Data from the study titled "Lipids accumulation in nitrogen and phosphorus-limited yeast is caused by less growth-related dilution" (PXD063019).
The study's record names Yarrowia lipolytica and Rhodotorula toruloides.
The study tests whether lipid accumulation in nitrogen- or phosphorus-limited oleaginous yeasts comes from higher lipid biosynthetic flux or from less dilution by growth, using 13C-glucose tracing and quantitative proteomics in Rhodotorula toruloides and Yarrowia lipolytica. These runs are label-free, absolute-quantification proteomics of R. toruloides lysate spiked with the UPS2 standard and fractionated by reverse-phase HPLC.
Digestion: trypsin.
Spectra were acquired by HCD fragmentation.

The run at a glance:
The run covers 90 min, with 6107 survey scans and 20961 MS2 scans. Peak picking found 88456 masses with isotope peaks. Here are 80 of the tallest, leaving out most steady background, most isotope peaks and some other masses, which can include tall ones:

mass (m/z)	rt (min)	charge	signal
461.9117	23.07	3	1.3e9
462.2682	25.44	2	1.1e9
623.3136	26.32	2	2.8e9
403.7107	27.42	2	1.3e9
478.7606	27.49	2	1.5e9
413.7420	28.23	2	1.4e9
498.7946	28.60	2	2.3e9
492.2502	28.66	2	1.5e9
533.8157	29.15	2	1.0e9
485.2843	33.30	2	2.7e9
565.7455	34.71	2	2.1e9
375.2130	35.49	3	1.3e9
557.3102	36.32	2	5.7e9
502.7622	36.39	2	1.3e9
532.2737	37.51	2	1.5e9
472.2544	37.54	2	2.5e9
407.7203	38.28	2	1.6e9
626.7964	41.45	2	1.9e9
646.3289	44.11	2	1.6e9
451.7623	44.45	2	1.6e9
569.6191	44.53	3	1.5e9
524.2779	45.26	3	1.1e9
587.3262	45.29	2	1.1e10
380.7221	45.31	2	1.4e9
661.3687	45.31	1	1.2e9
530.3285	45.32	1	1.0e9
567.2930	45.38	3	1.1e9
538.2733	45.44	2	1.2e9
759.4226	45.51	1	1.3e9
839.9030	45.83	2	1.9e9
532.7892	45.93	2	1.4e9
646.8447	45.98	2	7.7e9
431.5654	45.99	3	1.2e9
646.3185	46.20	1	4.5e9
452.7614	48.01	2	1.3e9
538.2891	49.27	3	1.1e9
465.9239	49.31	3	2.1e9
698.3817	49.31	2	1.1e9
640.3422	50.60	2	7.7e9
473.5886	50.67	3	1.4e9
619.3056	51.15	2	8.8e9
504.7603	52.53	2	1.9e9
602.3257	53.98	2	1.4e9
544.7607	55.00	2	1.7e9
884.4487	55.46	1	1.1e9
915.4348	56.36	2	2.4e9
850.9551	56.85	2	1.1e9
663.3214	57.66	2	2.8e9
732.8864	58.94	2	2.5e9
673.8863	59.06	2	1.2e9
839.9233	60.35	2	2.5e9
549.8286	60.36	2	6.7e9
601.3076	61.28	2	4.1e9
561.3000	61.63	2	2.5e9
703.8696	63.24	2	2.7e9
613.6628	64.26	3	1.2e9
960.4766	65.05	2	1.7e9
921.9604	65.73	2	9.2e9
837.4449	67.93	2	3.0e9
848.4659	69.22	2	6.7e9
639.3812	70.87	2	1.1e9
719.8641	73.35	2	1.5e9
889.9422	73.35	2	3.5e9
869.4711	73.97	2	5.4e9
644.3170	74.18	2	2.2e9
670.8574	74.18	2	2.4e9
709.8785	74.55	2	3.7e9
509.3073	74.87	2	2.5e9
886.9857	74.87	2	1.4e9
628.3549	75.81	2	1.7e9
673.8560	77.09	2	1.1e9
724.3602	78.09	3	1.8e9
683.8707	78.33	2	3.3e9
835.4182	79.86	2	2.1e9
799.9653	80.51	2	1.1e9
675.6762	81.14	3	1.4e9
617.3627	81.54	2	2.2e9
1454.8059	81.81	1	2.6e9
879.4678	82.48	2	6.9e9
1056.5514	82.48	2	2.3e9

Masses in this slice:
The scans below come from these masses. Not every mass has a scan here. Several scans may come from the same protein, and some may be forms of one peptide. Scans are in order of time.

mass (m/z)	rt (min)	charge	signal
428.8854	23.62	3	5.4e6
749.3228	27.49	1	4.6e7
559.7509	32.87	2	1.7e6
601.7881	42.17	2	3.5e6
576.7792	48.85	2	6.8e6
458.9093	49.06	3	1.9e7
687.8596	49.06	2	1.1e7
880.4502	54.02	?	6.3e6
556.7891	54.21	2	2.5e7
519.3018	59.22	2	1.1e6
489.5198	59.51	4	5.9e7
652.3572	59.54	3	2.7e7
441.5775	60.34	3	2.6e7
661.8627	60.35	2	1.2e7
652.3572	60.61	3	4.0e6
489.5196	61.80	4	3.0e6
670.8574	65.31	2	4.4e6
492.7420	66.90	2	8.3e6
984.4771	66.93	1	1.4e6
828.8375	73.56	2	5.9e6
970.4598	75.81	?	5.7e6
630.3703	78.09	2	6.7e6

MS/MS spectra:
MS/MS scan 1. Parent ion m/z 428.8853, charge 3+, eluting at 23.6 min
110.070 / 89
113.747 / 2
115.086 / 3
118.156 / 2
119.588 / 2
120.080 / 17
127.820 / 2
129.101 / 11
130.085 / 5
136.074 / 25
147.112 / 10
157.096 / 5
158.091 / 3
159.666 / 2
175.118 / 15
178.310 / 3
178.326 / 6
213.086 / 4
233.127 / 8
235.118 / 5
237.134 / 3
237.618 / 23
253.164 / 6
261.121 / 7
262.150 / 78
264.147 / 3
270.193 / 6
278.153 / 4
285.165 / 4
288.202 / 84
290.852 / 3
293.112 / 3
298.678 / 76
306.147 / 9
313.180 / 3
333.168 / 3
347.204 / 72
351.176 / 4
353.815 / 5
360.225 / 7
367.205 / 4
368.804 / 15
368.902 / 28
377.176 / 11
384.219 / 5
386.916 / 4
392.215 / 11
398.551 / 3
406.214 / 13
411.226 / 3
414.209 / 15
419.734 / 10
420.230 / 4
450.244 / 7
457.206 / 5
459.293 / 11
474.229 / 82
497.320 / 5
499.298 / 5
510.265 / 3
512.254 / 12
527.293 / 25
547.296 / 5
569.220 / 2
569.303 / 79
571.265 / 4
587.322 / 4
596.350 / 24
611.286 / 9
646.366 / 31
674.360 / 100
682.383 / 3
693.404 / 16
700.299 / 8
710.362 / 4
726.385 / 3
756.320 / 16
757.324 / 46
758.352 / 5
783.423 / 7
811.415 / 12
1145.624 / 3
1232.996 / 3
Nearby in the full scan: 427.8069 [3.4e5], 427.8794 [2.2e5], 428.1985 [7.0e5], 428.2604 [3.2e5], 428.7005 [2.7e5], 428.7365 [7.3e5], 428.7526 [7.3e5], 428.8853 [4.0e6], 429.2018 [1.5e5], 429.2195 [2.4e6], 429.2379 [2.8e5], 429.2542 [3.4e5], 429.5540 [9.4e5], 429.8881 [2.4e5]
Labelled peaks:
- 175.12: y1+
- 262.15: y2+
- 377.18: y3+
- 474.23: y4+
- 237.62: y4++
- 611.29: y5+
- 306.15: y5++
- 758.35: y6+
- 285.17: b2+
- 414.21: b3+
- 527.29: b4+
- 264.15: b4++
- 674.36: b5+
- 811.42: b6+
- 406.21: b6++
- 512.25: b8++
- 158.09: y1-NH3+
- 457.21: y4-NH3+
- 510.27: b4-NH3+
- 499.30: a4+
- 646.37: a5+
- 783.42: a6+
- 213.09: int. PD
- 235.12: int. HP
- 110.07: immonium H
- 120.08: immonium F
Matches:
  RQELFHPDSR (99%)
Source protein: N-alpha-acetyltransferase 40 (FGENESH: predicted gene_9.259, A0A0K3CK39)

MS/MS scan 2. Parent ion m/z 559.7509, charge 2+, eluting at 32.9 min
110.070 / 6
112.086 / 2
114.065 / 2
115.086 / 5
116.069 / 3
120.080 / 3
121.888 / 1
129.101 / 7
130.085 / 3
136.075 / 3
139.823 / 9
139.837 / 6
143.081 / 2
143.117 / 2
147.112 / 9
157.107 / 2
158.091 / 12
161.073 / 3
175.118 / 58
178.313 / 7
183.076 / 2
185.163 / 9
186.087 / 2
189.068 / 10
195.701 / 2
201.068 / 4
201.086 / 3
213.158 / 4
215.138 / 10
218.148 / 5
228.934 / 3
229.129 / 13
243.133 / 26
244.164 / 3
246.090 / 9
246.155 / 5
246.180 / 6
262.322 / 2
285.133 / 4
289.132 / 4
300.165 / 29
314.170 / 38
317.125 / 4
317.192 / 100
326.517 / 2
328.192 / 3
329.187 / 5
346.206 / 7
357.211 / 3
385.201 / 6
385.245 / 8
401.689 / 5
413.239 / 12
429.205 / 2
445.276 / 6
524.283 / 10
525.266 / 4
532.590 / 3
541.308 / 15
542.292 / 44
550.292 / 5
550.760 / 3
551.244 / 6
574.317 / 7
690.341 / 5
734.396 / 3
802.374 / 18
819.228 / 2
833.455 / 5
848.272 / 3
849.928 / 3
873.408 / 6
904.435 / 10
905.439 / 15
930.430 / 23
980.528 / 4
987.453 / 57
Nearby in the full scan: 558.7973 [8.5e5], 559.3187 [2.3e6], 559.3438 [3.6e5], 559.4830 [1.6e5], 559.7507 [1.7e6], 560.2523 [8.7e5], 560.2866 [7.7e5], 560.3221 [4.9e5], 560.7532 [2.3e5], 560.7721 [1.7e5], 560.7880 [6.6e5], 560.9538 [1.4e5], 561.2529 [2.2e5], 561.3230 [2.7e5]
Labelled peaks:
- 147.11: y1+
- 218.15: y2+
- 346.21: y3+
- 445.28: y4+
- 574.32: y5+
- 802.37: y6+
- 401.69: y6++
- 873.41: y7+
- 930.43: y8+
- 987.45: y9+
- 189.07: b2+
- 246.09: b3+
- 317.13: b4+
- 129.10: y1-H2O+
- 130.09: y1-NH3+
- 161.07: a2+
- 289.13: a4+
- 186.09: int. GGA
Matches:
  MGGAC[Nethylmaleimide]EVQAK (99%)
Source protein: CHCH domain protein (Rt10032_c03g1366, A0A511KAJ4)

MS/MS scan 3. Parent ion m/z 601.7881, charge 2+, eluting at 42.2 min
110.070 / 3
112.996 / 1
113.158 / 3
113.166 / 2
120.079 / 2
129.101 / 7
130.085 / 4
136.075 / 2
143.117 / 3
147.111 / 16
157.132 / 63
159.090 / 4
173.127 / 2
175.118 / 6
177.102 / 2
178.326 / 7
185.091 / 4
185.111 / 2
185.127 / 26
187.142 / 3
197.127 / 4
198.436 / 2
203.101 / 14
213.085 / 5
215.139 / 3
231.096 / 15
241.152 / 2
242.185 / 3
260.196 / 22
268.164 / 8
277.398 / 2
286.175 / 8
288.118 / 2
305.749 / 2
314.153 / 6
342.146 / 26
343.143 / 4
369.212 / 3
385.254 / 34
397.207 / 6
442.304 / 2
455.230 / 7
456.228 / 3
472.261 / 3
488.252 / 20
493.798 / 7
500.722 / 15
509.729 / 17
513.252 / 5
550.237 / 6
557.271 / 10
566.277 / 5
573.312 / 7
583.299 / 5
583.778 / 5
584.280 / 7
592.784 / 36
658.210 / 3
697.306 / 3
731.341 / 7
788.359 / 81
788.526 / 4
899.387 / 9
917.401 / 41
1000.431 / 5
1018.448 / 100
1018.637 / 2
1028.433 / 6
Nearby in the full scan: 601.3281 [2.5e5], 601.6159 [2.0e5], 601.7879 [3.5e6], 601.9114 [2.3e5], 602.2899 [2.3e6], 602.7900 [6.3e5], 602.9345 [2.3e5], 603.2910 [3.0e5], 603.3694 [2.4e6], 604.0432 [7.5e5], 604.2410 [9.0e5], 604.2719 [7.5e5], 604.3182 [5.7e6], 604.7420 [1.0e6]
Labelled peaks:
- 147.11: y1+
- 260.20: y2+
- 488.25: y3+
- 731.34: y5+
- 788.36: y6+
- 917.40: y7+
- 1018.45: y8+
- 509.73: y8++
- 185.13: b2+
- 286.18: b3+
- 129.10: y1-H2O+
- 130.09: y1-NH3+
- 242.19: y2-H2O+
- 899.39: y7-H2O+
- 1000.43: y8-H2O+
- 500.72: y8-H2O++
- 557.27: y9-H2O++
- 268.16: b3-H2O+
- 397.21: b4-H2O+
- 697.31: b7-H2O+
- 157.13: a2+
- 592.78: prec-H2O++
- 187.14: int. LT-CO
- 197.13: int. LT-H2O
- 203.10: int. TE-CO
- 213.09: int. TE-H2O
- 215.14: int. LT
- 231.10: int. TE
- 288.12: int. TEG
- 314.15: int. C[Nethylmaleimide]I-CO
- 342.15: int. C[Nethylmaleimide]I
Matches:
  ALTEGQDC[Nethylmaleimide]IK (99%)
Source protein: Glutathione S-transferase, C-terminal-like protein (FGENESH: predicted gene_7.307, A0A0K3CLG9)

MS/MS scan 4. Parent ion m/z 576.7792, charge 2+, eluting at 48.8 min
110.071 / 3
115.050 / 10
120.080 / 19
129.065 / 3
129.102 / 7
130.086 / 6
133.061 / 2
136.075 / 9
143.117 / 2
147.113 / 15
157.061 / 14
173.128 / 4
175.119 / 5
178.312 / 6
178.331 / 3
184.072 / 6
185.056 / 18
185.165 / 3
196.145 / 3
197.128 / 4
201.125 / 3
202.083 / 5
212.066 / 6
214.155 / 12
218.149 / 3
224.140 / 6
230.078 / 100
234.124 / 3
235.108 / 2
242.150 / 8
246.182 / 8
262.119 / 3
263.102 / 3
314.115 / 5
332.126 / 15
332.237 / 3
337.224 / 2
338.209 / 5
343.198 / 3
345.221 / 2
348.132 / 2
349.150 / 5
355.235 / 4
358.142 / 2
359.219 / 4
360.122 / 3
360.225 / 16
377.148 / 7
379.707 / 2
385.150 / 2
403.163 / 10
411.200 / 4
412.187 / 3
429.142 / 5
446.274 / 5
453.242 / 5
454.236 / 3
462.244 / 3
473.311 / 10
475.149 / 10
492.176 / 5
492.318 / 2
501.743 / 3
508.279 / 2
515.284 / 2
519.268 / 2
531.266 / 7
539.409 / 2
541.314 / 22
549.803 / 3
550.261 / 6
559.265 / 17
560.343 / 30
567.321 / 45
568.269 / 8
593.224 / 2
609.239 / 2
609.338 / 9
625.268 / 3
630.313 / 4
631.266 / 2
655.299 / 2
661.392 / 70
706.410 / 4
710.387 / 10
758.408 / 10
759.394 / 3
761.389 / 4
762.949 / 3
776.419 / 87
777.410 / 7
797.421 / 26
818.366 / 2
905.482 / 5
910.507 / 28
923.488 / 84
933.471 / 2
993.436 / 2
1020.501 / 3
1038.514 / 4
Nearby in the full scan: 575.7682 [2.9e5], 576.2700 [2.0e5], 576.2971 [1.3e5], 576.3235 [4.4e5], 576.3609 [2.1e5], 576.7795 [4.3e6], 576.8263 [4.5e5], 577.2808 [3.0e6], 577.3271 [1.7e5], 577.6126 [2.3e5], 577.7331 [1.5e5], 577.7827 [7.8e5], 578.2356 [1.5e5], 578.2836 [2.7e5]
Labelled peaks:
- 147.11: y1+
- 246.18: y2+
- 360.23: y3+
- 473.31: y4+
- 560.34: y5+
- 661.39: y6+
- 776.42: y7+
- 923.49: y8+
- 462.24: y8++
- 1038.51: y9+
- 230.08: b2+
- 377.15: b3+
- 492.18: b4+
- 593.22: b5+
- 129.10: y1-H2O+
- 130.09: y1-NH3+
- 343.20: y3-NH3+
- 758.41: y7-H2O+
- 759.39: y7-NH3+
- 379.71: y7-H2O++
- 905.48: y8-H2O+
- 453.24: y8-H2O++
- 1020.50: y9-H2O+
- 212.07: b2-H2O+
- 360.12: b3-NH3+
- 475.15: b4-NH3+
- 202.08: a2+
- 349.15: a3+
- 568.27: prec-NH3++
- 173.13: int. SL-CO
- 201.13: int. SL
- 235.11: int. N[Deamidated]F-CO
- 263.10: int. N[Deamidated]F
- 120.08: immonium F
Matches:
  NN[Deamidated]FDTSLNVK (75%)
  N[Deamidated]NFDTSLNVK (25%)
Source protein: DNA replication licensing factor MCM2 (FGENESH: predicted gene_10.145, A0A0K3CL78)

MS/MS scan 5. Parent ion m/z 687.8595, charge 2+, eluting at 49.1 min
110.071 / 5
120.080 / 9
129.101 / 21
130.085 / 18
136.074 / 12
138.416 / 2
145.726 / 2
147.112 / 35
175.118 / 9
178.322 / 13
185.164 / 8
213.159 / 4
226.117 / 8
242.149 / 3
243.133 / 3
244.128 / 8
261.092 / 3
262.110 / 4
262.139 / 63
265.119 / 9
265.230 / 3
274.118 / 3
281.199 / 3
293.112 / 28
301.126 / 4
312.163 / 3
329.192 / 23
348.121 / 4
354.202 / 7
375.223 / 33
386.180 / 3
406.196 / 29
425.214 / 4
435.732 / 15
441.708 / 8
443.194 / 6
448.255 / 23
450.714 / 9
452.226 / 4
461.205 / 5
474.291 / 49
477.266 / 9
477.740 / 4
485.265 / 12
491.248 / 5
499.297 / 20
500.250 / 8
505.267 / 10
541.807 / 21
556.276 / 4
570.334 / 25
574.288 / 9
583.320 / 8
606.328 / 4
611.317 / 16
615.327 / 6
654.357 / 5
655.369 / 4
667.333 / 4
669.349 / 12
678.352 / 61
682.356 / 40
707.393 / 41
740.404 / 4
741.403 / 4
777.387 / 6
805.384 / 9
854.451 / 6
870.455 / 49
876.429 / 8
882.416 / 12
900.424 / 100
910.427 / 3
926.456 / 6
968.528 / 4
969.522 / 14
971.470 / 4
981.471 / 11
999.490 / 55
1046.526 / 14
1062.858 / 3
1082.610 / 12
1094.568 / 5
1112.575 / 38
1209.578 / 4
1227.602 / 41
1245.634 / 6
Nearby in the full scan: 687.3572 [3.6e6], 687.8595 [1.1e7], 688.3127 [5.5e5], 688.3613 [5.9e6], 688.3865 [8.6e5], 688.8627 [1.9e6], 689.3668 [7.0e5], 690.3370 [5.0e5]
Labelled peaks:
- 175.12: y1+
- 329.19: y3+
- 499.30: y5+
- 570.33: y6+
- 707.39: y7+
- 354.20: y7++
- 870.46: y8+
- 435.73: y8++
- 969.52: y9+
- 485.27: y9++
- 1082.61: y10+
- 541.81: y10++
- 606.33: y11++
- 293.11: b2+
- 406.20: b3+
- 505.27: b4+
- 805.38: b6+
- 876.43: b7+
- 1046.53: b9+
- 312.16: y3-NH3+
- 265.12: a2+
- 477.27: a4+
- 777.39: a6+
- 242.15: int. AGI
- 110.07: immonium H
- 136.07: immonium Y
Matches:
  YELVYHAGIPGR (99%)
Source protein: Glutathione S-transferase, C-terminal-like protein (FGENESH: predicted gene_7.307, A0A0K3CLG9)

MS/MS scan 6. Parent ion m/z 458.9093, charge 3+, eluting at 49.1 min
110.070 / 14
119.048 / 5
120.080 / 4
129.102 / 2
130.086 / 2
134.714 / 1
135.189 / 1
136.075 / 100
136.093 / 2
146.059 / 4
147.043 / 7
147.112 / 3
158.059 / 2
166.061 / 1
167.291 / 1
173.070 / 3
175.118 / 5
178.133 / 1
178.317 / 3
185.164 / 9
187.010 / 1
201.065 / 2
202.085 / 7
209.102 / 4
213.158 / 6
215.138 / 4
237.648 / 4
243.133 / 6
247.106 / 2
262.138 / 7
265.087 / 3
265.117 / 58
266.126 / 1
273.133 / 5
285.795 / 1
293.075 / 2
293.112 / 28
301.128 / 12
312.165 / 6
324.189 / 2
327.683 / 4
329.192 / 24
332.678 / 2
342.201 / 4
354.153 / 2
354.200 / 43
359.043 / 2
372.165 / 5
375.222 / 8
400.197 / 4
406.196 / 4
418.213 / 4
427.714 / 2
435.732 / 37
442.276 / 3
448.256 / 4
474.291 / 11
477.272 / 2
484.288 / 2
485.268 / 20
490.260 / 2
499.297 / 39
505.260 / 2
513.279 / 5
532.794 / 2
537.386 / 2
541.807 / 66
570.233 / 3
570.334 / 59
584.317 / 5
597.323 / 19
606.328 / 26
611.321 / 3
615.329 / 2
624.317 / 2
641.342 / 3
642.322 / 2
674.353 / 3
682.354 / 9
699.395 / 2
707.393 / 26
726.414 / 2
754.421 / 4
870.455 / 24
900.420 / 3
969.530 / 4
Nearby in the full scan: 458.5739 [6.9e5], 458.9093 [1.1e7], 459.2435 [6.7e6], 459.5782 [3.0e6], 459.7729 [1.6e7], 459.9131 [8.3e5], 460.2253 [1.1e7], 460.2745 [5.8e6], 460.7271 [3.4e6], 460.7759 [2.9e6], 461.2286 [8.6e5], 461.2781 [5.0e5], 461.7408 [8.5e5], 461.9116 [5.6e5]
The same neutral mass as scan 5, at another charge and at about the same time. The peaks in common include scan 5's y7+, y7++, y8+, y8++, y9+, y9++, y10++ and y11++.
Labelled peaks:
- 175.12: y1+
- 329.19: y3+
- 442.28: y4+
- 499.30: y5+
- 570.33: y6+
- 707.39: y7+
- 354.20: y7++
- 870.46: y8+
- 435.73: y8++
- 969.53: y9+
- 485.27: y9++
- 541.81: y10++
- 606.33: y11++
- 293.11: b2+
- 406.20: b3+
- 505.26: b4+
- 312.17: y3-NH3+
- 597.32: y11-H2O++
- 265.12: a2+
- 477.27: a4+
- 185.16: int. LV-CO
- 209.10: int. HA
- 213.16: int. LV
- 215.14: int. EL-CO
- 243.13: int. EL
- 266.13: int. HAG
- 273.13: int. YH-CO
- 301.13: int. YH
- 324.19: int. ELV-H2O
- 342.20: int. ELV
- 372.17: int. YHA
- 400.20: int. VYH
- 513.28: int. LVYH
- 110.07: immonium H
- 136.08: immonium Y
Matches:
  YELVYHAGIPGR (99%)
Source protein: Glutathione S-transferase, C-terminal-like protein (FGENESH: predicted gene_7.307, A0A0K3CLG9)

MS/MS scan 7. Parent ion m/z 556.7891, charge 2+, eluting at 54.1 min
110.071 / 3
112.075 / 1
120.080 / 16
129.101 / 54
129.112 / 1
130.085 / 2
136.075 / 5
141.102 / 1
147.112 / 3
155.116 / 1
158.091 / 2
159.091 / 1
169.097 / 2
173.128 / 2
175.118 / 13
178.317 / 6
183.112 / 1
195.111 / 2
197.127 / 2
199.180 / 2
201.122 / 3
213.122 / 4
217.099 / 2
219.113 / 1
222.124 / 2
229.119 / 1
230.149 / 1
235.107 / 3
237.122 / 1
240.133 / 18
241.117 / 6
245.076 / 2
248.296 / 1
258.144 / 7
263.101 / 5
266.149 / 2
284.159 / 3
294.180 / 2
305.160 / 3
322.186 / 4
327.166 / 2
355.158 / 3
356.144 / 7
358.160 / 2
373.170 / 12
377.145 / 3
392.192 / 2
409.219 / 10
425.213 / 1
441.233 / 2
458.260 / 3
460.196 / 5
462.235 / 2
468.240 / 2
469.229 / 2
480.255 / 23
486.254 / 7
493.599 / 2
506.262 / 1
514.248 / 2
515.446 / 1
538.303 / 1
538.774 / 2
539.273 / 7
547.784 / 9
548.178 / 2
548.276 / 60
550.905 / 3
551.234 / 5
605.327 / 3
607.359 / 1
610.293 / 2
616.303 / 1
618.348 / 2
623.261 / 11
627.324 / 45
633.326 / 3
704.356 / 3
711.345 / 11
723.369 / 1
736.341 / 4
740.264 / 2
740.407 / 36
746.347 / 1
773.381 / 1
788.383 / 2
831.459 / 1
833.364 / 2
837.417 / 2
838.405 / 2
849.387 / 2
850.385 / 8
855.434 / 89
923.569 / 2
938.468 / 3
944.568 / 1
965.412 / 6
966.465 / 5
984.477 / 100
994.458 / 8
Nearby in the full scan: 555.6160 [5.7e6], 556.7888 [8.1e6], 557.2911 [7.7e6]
Labelled peaks:
- 175.12: y1+
- 322.19: y2+
- 409.22: y3+
- 480.26: y4+
- 627.32: y5+
- 740.41: y6+
- 855.43: y7+
- 984.48: y8+
- 258.14: b2+
- 373.17: b3+
- 486.25: b4+
- 633.33: b5+
- 704.36: b6+
- 938.47: b8+
- 158.09: y1-NH3+
- 305.16: y2-NH3+
- 392.19: y3-NH3+
- 610.29: y5-NH3+
- 837.42: y7-H2O+
- 838.41: y7-NH3+
- 966.47: y8-H2O+
- 240.13: b2-H2O+
- 241.12: b2-NH3+
- 355.16: b3-H2O+
- 356.14: b3-NH3+
- 468.24: b4-H2O+
- 469.23: b4-NH3+
- 773.38: b7-H2O+
- 230.15: a2+
- 458.26: a4+
- 605.33: a5+
- 547.78: prec-H2O++
- 548.28: prec-NH3++
- 201.12: int. DL-CO
- 217.10: int. SF-H2O
- 219.11: int. FA
- 229.12: int. DL
- 235.11: int. SF
- 245.08: int. ED
- 358.16: int. EDL
- 120.08: immonium F
- 129.11: immonium R
Matches:
  KEDLFASFR (99%)
Source protein: DNA replication licensing factor MCM2 (FGENESH: predicted gene_10.145, A0A0K3CL78)

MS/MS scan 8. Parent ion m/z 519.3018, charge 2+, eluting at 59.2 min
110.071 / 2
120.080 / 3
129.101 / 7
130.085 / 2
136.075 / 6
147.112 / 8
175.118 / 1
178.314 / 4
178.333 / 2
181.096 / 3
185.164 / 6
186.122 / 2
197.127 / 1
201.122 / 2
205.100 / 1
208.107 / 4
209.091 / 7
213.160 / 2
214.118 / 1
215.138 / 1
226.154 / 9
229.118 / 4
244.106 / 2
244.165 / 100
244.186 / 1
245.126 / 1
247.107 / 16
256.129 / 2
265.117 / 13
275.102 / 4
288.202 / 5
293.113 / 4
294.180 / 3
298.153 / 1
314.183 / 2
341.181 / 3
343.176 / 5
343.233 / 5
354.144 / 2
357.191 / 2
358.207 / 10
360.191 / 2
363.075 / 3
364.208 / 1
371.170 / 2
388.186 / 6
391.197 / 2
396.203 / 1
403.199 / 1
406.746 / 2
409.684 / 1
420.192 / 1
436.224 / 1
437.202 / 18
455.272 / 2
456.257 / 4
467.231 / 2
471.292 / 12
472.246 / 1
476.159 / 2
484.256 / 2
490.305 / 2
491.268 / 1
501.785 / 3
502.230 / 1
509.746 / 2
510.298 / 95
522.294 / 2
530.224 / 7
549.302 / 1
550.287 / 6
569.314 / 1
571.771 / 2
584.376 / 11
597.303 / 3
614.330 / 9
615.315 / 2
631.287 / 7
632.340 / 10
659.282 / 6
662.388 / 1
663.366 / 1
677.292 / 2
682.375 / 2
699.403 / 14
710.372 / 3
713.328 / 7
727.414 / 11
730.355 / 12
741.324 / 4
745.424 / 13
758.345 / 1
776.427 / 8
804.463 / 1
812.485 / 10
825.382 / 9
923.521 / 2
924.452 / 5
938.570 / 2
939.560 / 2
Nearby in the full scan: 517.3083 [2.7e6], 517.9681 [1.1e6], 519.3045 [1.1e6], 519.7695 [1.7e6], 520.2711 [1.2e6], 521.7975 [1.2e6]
Labelled peaks:
- 147.11: y1+
- 244.17: y2+
- 358.21: y3+
- 471.29: y4+
- 584.38: y5+
- 699.40: y6+
- 812.49: y7+
- 406.75: y7++
- 455.27: y8++
- 129.10: y1-H2O+
- 130.09: y1-NH3+
- 226.15: y2-H2O+
- 341.18: y3-NH3+
- 682.38: y6-NH3+
- 208.11: b2-H2O+
- 209.09: b2-NH3+
- 437.20: b4-NH3+
- 549.30: b5-H2O+
- 550.29: b5-NH3+
- 662.39: b6-H2O+
- 663.37: b6-NH3+
- 776.43: b7-H2O+
- 510.30: prec-H2O++
- 201.12: int. LD-CO
- 229.12: int. LD
Matches:
  QPLDLLNPK (99%)
Source protein: tRNA binding protein (Rt10032_c03g1340, A0A511KAC0)

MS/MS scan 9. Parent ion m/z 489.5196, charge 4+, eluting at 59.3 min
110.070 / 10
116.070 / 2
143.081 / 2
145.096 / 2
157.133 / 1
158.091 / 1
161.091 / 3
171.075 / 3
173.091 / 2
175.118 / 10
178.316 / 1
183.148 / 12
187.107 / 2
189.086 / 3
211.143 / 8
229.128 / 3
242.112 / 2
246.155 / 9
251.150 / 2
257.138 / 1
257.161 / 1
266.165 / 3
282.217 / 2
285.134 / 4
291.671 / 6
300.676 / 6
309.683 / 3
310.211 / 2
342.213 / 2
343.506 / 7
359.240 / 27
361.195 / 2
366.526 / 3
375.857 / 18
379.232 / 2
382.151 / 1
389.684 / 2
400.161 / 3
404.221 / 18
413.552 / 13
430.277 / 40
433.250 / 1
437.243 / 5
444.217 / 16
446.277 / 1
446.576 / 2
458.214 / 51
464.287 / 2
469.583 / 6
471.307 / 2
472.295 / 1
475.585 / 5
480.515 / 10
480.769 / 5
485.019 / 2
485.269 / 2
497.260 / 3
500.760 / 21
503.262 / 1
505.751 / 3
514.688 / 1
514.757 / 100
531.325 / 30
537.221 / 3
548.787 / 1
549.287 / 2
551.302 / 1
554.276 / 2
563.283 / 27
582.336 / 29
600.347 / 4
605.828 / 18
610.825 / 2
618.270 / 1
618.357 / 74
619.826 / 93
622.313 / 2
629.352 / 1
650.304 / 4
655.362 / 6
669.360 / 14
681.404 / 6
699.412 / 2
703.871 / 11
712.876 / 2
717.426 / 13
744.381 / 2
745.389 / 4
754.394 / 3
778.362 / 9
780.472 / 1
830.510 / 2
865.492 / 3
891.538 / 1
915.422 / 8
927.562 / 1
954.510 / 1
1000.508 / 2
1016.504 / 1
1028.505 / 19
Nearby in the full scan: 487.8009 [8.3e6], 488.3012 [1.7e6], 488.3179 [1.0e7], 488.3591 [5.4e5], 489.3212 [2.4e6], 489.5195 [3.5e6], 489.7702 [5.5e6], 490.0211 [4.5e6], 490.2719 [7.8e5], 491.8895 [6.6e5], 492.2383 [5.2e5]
Labelled peaks:
- 175.12: y1+
- 246.16: y2+
- 359.24: y3+
- 430.28: y4+
- 531.33: y5+
- 266.17: y5++
- 618.36: y6+
- 309.68: y6++
- 717.43: y7+
- 830.51: y8+
- 927.56: y9+
- 464.29: y9++
- 285.13: b2+
- 400.16: b3+
- 537.22: b4+
- 650.30: b5+
- 778.36: b6+
- 389.68: b6++
- 915.42: b7+
- 458.21: b7++
- 1028.51: b8+
- 514.76: b8++
- 343.51: b8+++
- 563.28: b9++
- 375.86: b9+++
- 619.83: b10++
- 413.55: b10+++
- 669.36: b11++
- 446.58: b11+++
- 712.88: b12++
- 475.59: b12+++
- 158.09: y1-NH3+
- 229.13: y2-NH3+
- 342.21: y3-NH3+
- 257.16: y5-H2O++
- 600.35: y6-H2O+
- 300.68: y6-H2O++
- 699.41: y7-H2O+
- 382.15: b3-H2O+
- 505.75: b8-H2O++
- 554.28: b9-H2O++
- 610.83: b10-H2O++
- 703.87: b12-H2O++
- 754.39: b13-H2O++
- 257.14: a2+
- 622.31: a5+
- 1000.51: a8+
- 485.02: prec-H2O++++
- 485.27: prec-NH3++++
- 145.10: int. TA-CO
- 161.09: int. ST-CO
- 171.08: int. ST-H2O
- 173.09: int. TA
- 183.15: int. LP-CO
- 187.11: int. VS
- 189.09: int. ST
- 211.14: int. LP
- 251.15: int. HI
- 310.21: int. PLV
- 110.07: immonium H
Matches:
  HFDHIQHLPLVSTALAR (99%)
Source protein: tRNA binding protein (Rt10032_c03g1340, A0A511KAC0)

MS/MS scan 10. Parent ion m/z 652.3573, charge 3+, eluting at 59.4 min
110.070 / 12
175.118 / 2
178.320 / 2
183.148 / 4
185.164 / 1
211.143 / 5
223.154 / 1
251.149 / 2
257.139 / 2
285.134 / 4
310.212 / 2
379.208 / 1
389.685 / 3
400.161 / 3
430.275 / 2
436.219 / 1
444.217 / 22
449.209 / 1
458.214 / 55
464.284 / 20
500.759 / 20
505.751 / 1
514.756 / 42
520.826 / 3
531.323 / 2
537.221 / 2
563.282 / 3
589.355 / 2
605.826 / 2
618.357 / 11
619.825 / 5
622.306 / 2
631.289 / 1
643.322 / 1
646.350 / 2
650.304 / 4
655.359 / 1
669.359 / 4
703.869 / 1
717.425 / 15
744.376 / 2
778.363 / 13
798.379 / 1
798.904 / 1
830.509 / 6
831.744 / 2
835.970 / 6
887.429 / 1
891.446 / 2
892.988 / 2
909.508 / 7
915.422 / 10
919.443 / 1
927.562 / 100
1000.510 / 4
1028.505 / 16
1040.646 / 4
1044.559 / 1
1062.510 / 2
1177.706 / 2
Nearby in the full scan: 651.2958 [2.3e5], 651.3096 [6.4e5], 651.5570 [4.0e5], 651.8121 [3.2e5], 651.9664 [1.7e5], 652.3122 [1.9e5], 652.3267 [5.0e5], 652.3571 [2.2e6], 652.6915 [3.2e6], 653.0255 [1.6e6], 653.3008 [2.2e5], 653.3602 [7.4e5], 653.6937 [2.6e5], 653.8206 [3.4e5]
Same neutral mass as scan 9, at another charge and at about the same time. Recurring here: that scan's y1+, y4+, y5+, y6+, y7+, y8+, y9+ and y9++.
Labelled peaks:
- 175.12: y1+
- 430.28: y4+
- 531.32: y5+
- 618.36: y6+
- 717.43: y7+
- 830.51: y8+
- 927.56: y9+
- 464.28: y9++
- 1040.65: y10+
- 520.83: y10++
- 1177.71: y11+
- 589.36: y11++
- 835.97: y15++
- 909.51: y16++
- 285.13: b2+
- 400.16: b3+
- 537.22: b4+
- 650.30: b5+
- 778.36: b6+
- 389.69: b6++
- 915.42: b7+
- 458.21: b7++
- 1028.51: b8+
- 514.76: b8++
- 563.28: b9++
- 619.83: b10++
- 669.36: b11++
- 449.21: b7-H2O++
- 505.75: b8-H2O++
- 703.87: b12-H2O++
- 257.14: a2+
- 622.31: a5+
- 887.43: a7+
- 1000.51: a8+
- 646.35: prec-H2O+++
- 183.15: int. LP-CO
- 211.14: int. LP
- 223.15: int. HI-CO
- 251.15: int. HI
- 310.21: int. PLV
- 379.21: int. HIQ
- 110.07: immonium H
Matches:
  HFDHIQHLPLVSTALAR (99%)
Source protein: tRNA binding protein (Rt10032_c03g1340, A0A511KAC0)

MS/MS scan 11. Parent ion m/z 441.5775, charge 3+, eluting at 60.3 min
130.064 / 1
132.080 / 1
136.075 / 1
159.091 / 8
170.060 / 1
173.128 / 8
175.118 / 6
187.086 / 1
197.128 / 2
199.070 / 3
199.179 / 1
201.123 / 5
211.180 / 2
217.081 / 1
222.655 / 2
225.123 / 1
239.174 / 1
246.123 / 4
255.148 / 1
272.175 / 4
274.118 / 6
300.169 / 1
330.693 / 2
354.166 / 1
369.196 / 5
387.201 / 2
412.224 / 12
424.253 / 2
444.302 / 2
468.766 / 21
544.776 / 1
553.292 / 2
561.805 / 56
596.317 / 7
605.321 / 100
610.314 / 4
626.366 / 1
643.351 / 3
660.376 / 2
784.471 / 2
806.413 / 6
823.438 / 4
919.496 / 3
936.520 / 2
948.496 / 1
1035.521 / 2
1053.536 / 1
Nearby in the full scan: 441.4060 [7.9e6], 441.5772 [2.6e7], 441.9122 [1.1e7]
Labelled peaks:
- 175.12: y1+
- 444.30: y3+
- 222.66: y3++
- 660.38: y5+
- 330.69: y5++
- 823.44: y6+
- 412.22: y6++
- 936.52: y7+
- 468.77: y7++
- 561.81: y8++
- 605.32: y9++
- 201.12: b2+
- 387.20: b3+
- 643.35: y5-NH3+
- 806.41: y6-NH3+
- 919.50: y7-NH3+
- 553.29: y8-NH3++
- 596.32: y9-H2O++
- 173.13: a2+
- 199.07: int. SE-H2O
- 217.08: int. SE
- 246.12: int. SW-CO
- 272.18: int. WL-CO
- 274.12: int. SW
- 300.17: int. WL
- 136.08: immonium Y
- 159.09: immonium W
Matches:
  ISWLYSELRR (99%)
Source protein: DNA replication licensing factor MCM2 (FGENESH: predicted gene_10.145, A0A0K3CL78)

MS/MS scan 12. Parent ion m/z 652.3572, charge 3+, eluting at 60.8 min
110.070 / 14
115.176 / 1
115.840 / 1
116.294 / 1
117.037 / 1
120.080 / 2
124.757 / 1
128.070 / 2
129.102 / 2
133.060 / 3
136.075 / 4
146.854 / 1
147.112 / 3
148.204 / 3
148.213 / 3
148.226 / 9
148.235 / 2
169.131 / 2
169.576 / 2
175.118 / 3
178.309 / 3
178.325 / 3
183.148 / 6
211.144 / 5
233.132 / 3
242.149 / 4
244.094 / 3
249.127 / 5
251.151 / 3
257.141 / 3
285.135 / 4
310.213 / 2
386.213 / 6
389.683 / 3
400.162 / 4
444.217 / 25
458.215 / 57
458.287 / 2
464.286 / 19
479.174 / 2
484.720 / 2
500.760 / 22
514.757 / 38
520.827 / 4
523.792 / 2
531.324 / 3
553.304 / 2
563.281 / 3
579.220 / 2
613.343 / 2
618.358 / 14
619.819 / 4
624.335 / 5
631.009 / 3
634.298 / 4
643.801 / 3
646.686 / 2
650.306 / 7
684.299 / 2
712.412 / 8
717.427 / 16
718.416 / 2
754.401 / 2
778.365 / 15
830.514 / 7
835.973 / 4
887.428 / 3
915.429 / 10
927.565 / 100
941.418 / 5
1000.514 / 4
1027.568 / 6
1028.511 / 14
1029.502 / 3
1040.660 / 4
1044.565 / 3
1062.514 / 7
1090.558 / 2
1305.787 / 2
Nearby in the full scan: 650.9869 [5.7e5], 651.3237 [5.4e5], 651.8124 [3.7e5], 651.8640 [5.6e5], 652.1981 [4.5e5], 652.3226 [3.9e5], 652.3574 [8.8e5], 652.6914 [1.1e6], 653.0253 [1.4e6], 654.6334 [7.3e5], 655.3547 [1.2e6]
The same precursor as scan 10. Recurring here: scan 10's y6+, y7+, y8+, y9+, y9++, y10+, y10++ and y15++.
Labelled peaks:
- 175.12: y1+
- 531.32: y5+
- 618.36: y6+
- 717.43: y7+
- 830.51: y8+
- 927.57: y9+
- 464.29: y9++
- 1040.66: y10+
- 520.83: y10++
- 835.97: y15++
- 285.14: b2+
- 400.16: b3+
- 650.31: b5+
- 778.37: b6+
- 389.68: b6++
- 915.43: b7+
- 458.22: b7++
- 1028.51: b8+
- 514.76: b8++
- 563.28: b9++
- 619.82: b10++
- 754.40: b13-H2O++
- 257.14: a2+
- 887.43: a7+
- 1000.51: a8+
- 646.69: prec-NH3+++
- 183.15: int. LP-CO
- 211.14: int. LP
- 242.15: int. IQ
- 251.15: int. HI
- 310.21: int. PLV
- 110.07: immonium H
- 120.08: immonium F
Matches:
  HFDHIQHLPLVSTALAR (99%)
Source protein: tRNA binding protein (Rt10032_c03g1340, A0A511KAC0)

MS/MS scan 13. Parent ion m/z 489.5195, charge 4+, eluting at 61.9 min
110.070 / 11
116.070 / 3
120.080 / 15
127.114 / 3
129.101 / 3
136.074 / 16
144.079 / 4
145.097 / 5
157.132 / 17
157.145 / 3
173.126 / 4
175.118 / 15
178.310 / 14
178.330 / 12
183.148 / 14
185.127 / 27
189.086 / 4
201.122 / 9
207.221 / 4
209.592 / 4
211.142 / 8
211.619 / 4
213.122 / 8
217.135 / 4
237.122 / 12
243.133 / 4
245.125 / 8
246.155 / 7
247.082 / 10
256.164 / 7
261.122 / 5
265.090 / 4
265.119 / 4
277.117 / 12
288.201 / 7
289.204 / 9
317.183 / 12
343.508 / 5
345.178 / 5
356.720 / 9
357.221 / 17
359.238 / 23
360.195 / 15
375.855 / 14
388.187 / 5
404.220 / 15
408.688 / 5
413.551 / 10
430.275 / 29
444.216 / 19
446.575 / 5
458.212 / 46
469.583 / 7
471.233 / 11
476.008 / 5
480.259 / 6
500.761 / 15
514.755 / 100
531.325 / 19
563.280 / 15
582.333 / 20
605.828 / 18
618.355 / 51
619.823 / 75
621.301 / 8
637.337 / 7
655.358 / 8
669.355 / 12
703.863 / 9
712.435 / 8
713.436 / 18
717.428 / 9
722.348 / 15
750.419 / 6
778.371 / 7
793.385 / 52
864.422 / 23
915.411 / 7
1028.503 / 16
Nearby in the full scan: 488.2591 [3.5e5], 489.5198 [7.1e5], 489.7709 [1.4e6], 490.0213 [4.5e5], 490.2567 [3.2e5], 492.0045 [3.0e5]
The same precursor as scan 9, but 3 min later. Recurring here: that scan's b11+++, y1+, y2+, y3+, y4+, y5+, y6+ and y7+.
Labelled peaks:
- 175.12: y1+
- 246.16: y2+
- 359.24: y3+
- 430.28: y4+
- 531.33: y5+
- 618.36: y6+
- 717.43: y7+
- 778.37: b6+
- 915.41: b7+
- 458.21: b7++
- 1028.50: b8+
- 514.76: b8++
- 343.51: b8+++
- 563.28: b9++
- 375.86: b9+++
- 619.82: b10++
- 413.55: b10+++
- 669.36: b11++
- 446.58: b11+++
- 703.86: b12-H2O++
- 157.13: int. AL-CO
- 183.15: int. LP-CO
- 185.13: int. AL
- 189.09: int. ST
- 211.14: int. LP
- 256.16: int. ALA
- 110.07: immonium H
- 120.08: immonium F
Matches:
  HFDHIQHLPLVSTALAR (99%)
Source protein: tRNA binding protein (Rt10032_c03g1340, A0A511KAC0)

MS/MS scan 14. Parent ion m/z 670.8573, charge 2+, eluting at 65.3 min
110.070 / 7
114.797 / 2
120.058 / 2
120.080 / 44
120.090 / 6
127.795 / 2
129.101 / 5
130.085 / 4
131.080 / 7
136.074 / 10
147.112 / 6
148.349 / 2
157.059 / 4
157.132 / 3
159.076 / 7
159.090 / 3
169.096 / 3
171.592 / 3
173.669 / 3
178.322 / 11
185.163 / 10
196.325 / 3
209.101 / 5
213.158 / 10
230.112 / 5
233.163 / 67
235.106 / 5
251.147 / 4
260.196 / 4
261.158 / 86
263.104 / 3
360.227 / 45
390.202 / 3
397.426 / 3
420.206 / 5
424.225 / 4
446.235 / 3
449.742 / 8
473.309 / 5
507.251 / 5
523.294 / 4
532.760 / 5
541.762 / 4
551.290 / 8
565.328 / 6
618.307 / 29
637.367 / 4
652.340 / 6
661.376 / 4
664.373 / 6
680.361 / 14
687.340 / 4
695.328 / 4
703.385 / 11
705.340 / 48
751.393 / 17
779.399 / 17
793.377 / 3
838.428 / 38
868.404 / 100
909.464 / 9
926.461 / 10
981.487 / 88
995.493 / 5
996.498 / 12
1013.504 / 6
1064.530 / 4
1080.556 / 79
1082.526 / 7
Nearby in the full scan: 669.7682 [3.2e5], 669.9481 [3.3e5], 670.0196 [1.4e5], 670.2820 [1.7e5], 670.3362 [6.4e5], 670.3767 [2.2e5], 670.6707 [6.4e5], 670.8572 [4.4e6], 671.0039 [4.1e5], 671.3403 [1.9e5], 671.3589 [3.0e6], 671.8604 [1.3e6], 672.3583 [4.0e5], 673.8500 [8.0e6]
Labelled peaks:
- 147.11: y1+
- 420.21: y4+
- 618.31: y6+
- 705.34: y7+
- 868.40: y8+
- 981.49: y9+
- 1080.56: y10+
- 261.16: b2+
- 360.23: b3+
- 473.31: b4+
- 129.10: y1-H2O+
- 130.09: y1-NH3+
- 233.16: a2+
- 131.08: int. SA-CO
- 159.08: int. SA
- 185.16: int. LV-CO
- 213.16: int. LV
- 120.08: immonium F
- 136.07: immonium Y
Matches:
  FLVLYSPTSADK (99%)
Source protein: N-alpha-acetyltransferase 40 (FGENESH: predicted gene_9.259, A0A0K3CK39)

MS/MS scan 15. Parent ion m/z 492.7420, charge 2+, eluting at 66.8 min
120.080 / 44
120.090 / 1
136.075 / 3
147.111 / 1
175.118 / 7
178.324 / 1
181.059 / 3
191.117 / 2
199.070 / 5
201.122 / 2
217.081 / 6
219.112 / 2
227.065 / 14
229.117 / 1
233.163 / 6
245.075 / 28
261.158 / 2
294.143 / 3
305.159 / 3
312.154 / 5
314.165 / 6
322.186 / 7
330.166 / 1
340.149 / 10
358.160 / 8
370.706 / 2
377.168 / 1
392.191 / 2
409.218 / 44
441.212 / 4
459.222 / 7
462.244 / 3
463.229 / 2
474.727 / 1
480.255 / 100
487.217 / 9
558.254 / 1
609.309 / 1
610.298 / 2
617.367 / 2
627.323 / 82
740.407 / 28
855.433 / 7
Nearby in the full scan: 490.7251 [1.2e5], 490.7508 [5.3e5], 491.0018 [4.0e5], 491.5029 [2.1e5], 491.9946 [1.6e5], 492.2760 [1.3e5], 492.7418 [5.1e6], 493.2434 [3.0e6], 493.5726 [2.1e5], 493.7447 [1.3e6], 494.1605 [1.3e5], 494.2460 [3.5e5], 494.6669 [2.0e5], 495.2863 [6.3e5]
Compared with scan 7, the neutral mass is about 128.09 Da lighter. The peaks in common include scan 7's y1+, y2+, y3+, y4+, y5+, y6+ and y7+. Shifted by that mass: that scan's b3+ to 245.08 (b2+ here), b4+ to 358.16 (b3+ here).
Labelled peaks:
- 175.12: y1+
- 322.19: y2+
- 409.22: y3+
- 480.26: y4+
- 627.32: y5+
- 314.17: y5++
- 740.41: y6+
- 370.71: y6++
- 855.43: y7+
- 245.08: b2+
- 358.16: b3+
- 305.16: y2-NH3+
- 392.19: y3-NH3+
- 462.24: y4-H2O+
- 463.23: y4-NH3+
- 609.31: y5-H2O+
- 610.30: y5-NH3+
- 227.07: b2-H2O+
- 340.15: b3-H2O+
- 487.22: b4-H2O+
- 558.25: b5-H2O+
- 217.08: a2+
- 330.17: a3+
- 191.12: int. FA-CO
- 201.12: int. DL-CO
- 219.11: int. FA
- 229.12: int. DL
- 233.16: int. LF-CO
- 261.16: int. LF
- 120.08: immonium F
Matches:
  EDLFASFR (99%)
Source protein: DNA replication licensing factor MCM2 (FGENESH: predicted gene_10.145, A0A0K3CL78)

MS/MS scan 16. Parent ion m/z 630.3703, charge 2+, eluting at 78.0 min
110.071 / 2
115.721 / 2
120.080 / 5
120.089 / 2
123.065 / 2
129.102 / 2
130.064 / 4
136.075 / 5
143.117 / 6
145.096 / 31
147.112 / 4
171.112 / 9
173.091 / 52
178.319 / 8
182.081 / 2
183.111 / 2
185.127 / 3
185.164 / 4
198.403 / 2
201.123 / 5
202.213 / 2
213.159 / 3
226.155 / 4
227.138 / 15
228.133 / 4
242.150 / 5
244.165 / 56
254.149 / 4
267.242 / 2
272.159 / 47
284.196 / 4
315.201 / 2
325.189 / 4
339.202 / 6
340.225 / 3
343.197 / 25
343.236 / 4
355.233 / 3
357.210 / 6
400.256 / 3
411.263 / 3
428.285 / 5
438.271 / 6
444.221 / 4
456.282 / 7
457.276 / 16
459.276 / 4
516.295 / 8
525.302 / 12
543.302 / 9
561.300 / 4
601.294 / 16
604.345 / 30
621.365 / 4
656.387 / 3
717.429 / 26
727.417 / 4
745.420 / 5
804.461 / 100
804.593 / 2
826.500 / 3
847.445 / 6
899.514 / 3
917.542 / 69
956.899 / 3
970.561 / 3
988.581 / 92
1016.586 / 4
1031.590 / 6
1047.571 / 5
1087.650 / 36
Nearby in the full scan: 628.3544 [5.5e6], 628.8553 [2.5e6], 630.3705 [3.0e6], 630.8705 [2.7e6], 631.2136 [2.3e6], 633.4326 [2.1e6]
Labelled peaks:
- 147.11: y1+
- 244.17: y2+
- 343.24: y3+
- 400.26: y4+
- 457.28: y5+
- 604.35: y6+
- 717.43: y7+
- 804.46: y8+
- 917.54: y9+
- 459.28: y9++
- 988.58: y10+
- 1087.65: y11+
- 173.09: b2+
- 272.16: b3+
- 343.20: b4+
- 456.28: b5+
- 1016.59: b11+
- 129.10: y1-H2O+
- 226.16: y2-H2O+
- 227.14: y2-NH3+
- 970.56: y10-H2O+
- 254.15: b3-H2O+
- 325.19: b4-H2O+
- 438.27: b5-H2O+
- 525.30: b6-H2O+
- 145.10: a2+
- 315.20: a4+
- 428.29: a5+
- 621.37: prec-H2O++
- 143.12: int. AV-CO
- 171.11: int. AV
- 183.11: int. LS-H2O
- 185.13: int. AL
- 201.12: int. LS
- 242.15: int. AVA
- 284.20: int. VAL
- 355.23: int. AVAL
- 120.08: immonium F
Matches:
  TAVALSLFGGVPK (99%)
Source protein: DNA replication licensing factor MCM2 (FGENESH: predicted gene_10.145, A0A0K3CL78)

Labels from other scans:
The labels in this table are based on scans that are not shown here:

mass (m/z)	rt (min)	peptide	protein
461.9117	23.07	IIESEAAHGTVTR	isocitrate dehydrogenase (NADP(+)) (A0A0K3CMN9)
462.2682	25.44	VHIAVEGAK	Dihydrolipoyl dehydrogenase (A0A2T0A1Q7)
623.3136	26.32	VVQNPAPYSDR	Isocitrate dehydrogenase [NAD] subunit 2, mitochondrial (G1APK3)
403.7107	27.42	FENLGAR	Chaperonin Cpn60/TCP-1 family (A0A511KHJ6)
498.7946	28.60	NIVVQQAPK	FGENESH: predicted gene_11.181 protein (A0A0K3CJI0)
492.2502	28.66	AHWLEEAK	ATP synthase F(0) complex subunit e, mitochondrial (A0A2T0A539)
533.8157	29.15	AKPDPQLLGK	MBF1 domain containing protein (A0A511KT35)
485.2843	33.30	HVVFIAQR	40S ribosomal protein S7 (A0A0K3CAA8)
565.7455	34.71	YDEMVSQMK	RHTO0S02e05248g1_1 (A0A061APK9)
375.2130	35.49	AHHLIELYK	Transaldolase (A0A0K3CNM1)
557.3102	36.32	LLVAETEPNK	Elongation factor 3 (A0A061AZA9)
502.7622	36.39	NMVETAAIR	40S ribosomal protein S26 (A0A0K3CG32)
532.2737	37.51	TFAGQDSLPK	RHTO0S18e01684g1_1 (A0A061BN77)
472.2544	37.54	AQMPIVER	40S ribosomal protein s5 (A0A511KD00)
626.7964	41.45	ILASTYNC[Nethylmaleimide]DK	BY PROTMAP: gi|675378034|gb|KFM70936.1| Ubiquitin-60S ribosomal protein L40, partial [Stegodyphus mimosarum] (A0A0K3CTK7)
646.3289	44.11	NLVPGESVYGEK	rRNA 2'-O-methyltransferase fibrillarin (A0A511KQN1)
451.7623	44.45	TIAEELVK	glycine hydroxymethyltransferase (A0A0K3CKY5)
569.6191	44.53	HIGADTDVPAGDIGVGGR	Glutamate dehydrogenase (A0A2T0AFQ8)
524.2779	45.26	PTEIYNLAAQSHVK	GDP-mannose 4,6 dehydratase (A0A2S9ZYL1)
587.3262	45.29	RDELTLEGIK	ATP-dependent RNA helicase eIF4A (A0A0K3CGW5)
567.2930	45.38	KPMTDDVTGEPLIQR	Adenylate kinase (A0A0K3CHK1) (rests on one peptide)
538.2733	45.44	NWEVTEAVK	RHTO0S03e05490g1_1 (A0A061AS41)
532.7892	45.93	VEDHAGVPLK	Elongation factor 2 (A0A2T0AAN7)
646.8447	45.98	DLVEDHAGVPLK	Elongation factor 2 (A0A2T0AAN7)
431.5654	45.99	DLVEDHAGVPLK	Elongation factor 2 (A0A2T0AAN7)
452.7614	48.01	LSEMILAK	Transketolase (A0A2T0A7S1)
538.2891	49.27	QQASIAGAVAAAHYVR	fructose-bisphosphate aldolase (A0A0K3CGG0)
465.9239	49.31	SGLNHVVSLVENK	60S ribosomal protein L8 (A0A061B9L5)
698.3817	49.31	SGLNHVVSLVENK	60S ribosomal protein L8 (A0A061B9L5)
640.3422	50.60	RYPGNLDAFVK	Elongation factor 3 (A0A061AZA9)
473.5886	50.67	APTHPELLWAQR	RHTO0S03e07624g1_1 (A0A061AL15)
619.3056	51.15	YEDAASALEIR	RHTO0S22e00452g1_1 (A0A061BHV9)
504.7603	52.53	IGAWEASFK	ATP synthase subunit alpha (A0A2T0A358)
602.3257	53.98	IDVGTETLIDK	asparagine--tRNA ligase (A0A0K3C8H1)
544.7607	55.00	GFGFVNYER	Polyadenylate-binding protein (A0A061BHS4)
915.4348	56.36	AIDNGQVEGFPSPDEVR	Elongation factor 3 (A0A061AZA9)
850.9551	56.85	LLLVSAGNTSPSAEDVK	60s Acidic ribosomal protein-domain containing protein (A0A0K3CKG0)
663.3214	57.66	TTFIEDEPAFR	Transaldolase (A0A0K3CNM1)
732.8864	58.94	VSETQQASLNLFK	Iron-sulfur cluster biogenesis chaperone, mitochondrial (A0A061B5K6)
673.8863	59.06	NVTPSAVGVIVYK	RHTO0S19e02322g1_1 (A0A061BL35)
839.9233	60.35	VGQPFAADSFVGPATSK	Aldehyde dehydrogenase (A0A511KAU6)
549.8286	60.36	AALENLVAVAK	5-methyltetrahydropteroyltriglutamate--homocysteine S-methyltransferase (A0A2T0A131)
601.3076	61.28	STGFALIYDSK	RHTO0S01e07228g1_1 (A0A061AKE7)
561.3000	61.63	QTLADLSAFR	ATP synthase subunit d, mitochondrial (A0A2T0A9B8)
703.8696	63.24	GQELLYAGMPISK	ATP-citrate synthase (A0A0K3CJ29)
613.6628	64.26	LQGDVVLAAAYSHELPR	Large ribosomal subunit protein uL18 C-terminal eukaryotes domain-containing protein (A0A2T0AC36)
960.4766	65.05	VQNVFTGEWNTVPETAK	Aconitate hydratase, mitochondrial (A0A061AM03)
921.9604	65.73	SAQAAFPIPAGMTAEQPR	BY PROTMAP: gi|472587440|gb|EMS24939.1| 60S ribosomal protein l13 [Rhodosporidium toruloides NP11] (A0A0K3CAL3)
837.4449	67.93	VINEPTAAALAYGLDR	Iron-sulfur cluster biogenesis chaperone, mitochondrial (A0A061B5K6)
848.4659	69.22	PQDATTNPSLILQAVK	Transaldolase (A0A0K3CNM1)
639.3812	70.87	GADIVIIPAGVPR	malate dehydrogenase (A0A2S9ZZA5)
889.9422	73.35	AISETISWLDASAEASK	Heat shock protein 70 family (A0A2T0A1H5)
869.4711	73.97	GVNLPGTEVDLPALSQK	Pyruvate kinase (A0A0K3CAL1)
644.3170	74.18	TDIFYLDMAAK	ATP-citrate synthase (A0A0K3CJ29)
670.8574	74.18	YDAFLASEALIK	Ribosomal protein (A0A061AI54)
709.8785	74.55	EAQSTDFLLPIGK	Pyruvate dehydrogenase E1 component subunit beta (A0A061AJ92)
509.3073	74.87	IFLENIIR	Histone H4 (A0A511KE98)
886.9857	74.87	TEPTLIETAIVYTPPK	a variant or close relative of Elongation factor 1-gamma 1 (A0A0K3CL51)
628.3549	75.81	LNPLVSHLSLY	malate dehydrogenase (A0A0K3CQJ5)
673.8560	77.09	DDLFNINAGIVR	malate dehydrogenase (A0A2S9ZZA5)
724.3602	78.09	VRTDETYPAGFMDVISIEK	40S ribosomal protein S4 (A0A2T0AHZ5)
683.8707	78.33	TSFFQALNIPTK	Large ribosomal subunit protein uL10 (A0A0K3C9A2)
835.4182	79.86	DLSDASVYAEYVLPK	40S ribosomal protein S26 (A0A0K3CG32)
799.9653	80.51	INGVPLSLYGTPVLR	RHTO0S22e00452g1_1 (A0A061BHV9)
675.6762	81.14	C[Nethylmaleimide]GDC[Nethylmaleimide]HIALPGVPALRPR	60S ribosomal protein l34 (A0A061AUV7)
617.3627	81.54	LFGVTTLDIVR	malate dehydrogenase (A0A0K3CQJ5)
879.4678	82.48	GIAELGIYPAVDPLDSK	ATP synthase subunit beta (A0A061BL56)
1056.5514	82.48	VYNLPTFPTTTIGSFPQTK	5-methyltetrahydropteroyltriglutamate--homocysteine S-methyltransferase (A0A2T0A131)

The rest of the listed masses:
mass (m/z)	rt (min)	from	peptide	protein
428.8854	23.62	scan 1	RQELFHPDSR	N-alpha-acetyltransferase 40 (A0A0K3CK39)
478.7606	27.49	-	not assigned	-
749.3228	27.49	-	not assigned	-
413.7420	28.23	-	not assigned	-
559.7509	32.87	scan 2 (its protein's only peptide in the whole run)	MGGAC[Nethylmaleimide]EVQAK	CHCH domain protein (A0A511KAJ4) (rests on one peptide)
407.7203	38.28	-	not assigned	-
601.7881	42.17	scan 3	ALTEGQDC[Nethylmaleimide]IK	Glutathione S-transferase, C-terminal-like protein (A0A0K3CLG9)
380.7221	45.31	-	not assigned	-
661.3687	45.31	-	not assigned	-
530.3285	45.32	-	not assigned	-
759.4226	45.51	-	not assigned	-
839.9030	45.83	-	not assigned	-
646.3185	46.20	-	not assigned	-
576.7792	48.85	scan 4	NN[Deamidated]FDTSLNVK (site uncertain)	DNA replication licensing factor MCM2 (A0A0K3CL78)
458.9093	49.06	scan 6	YELVYHAGIPGR	Glutathione S-transferase, C-terminal-like protein (A0A0K3CLG9)
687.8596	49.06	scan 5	YELVYHAGIPGR	Glutathione S-transferase, C-terminal-like protein (A0A0K3CLG9)
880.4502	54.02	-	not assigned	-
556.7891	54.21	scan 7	KEDLFASFR	DNA replication licensing factor MCM2 (A0A0K3CL78)
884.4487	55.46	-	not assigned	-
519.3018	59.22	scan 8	QPLDLLNPK	tRNA binding protein (A0A511KAC0)
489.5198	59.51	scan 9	HFDHIQHLPLVSTALAR	tRNA binding protein (A0A511KAC0)
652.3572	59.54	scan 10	HFDHIQHLPLVSTALAR	tRNA binding protein (A0A511KAC0)
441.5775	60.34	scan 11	ISWLYSELRR	DNA replication licensing factor MCM2 (A0A0K3CL78)
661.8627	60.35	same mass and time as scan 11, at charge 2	ISWLYSELRR	DNA replication licensing factor MCM2 (A0A0K3CL78)
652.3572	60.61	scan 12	HFDHIQHLPLVSTALAR	tRNA binding protein (A0A511KAC0)
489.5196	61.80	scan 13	HFDHIQHLPLVSTALAR	tRNA binding protein (A0A511KAC0)
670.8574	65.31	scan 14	FLVLYSPTSADK	N-alpha-acetyltransferase 40 (A0A0K3CK39)
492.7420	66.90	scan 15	EDLFASFR	DNA replication licensing factor MCM2 (A0A0K3CL78)
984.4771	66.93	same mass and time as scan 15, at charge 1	EDLFASFR	DNA replication licensing factor MCM2 (A0A0K3CL78)
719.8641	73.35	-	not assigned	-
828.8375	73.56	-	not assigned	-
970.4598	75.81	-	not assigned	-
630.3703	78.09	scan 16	TAVALSLFGGVPK	DNA replication licensing factor MCM2 (A0A0K3CL78)
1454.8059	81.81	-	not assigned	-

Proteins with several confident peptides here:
- Scans 1 and 14: 2 peptides of N-alpha-acetyltransferase 40 (FGENESH: predicted gene_9.259, A0A0K3CK39). These scans cover residues 90-111 of its 219 residues.
- Scans 3, 5 and 6: 2 peptides of Glutathione S-transferase, C-terminal-like protein (FGENESH: predicted gene_7.307, A0A0K3CLG9). These scans cover residues 4-15 and 34-43 of its 263 residues.
- Scans 4, 7, 11, 15 and 16: 5 peptides of DNA replication licensing factor MCM2 (FGENESH: predicted gene_10.145, A0A0K3CL78). These scans cover residues 403-412, 430-438, 476-488 and 719-728 of its 880 residues.
- Scans 8, 9, 10, 12 and 13: 2 peptides of tRNA binding protein (Rt10032_c03g1340, A0A511KAC0). These scans cover residues 150-166 and 379-387 of its 437 residues.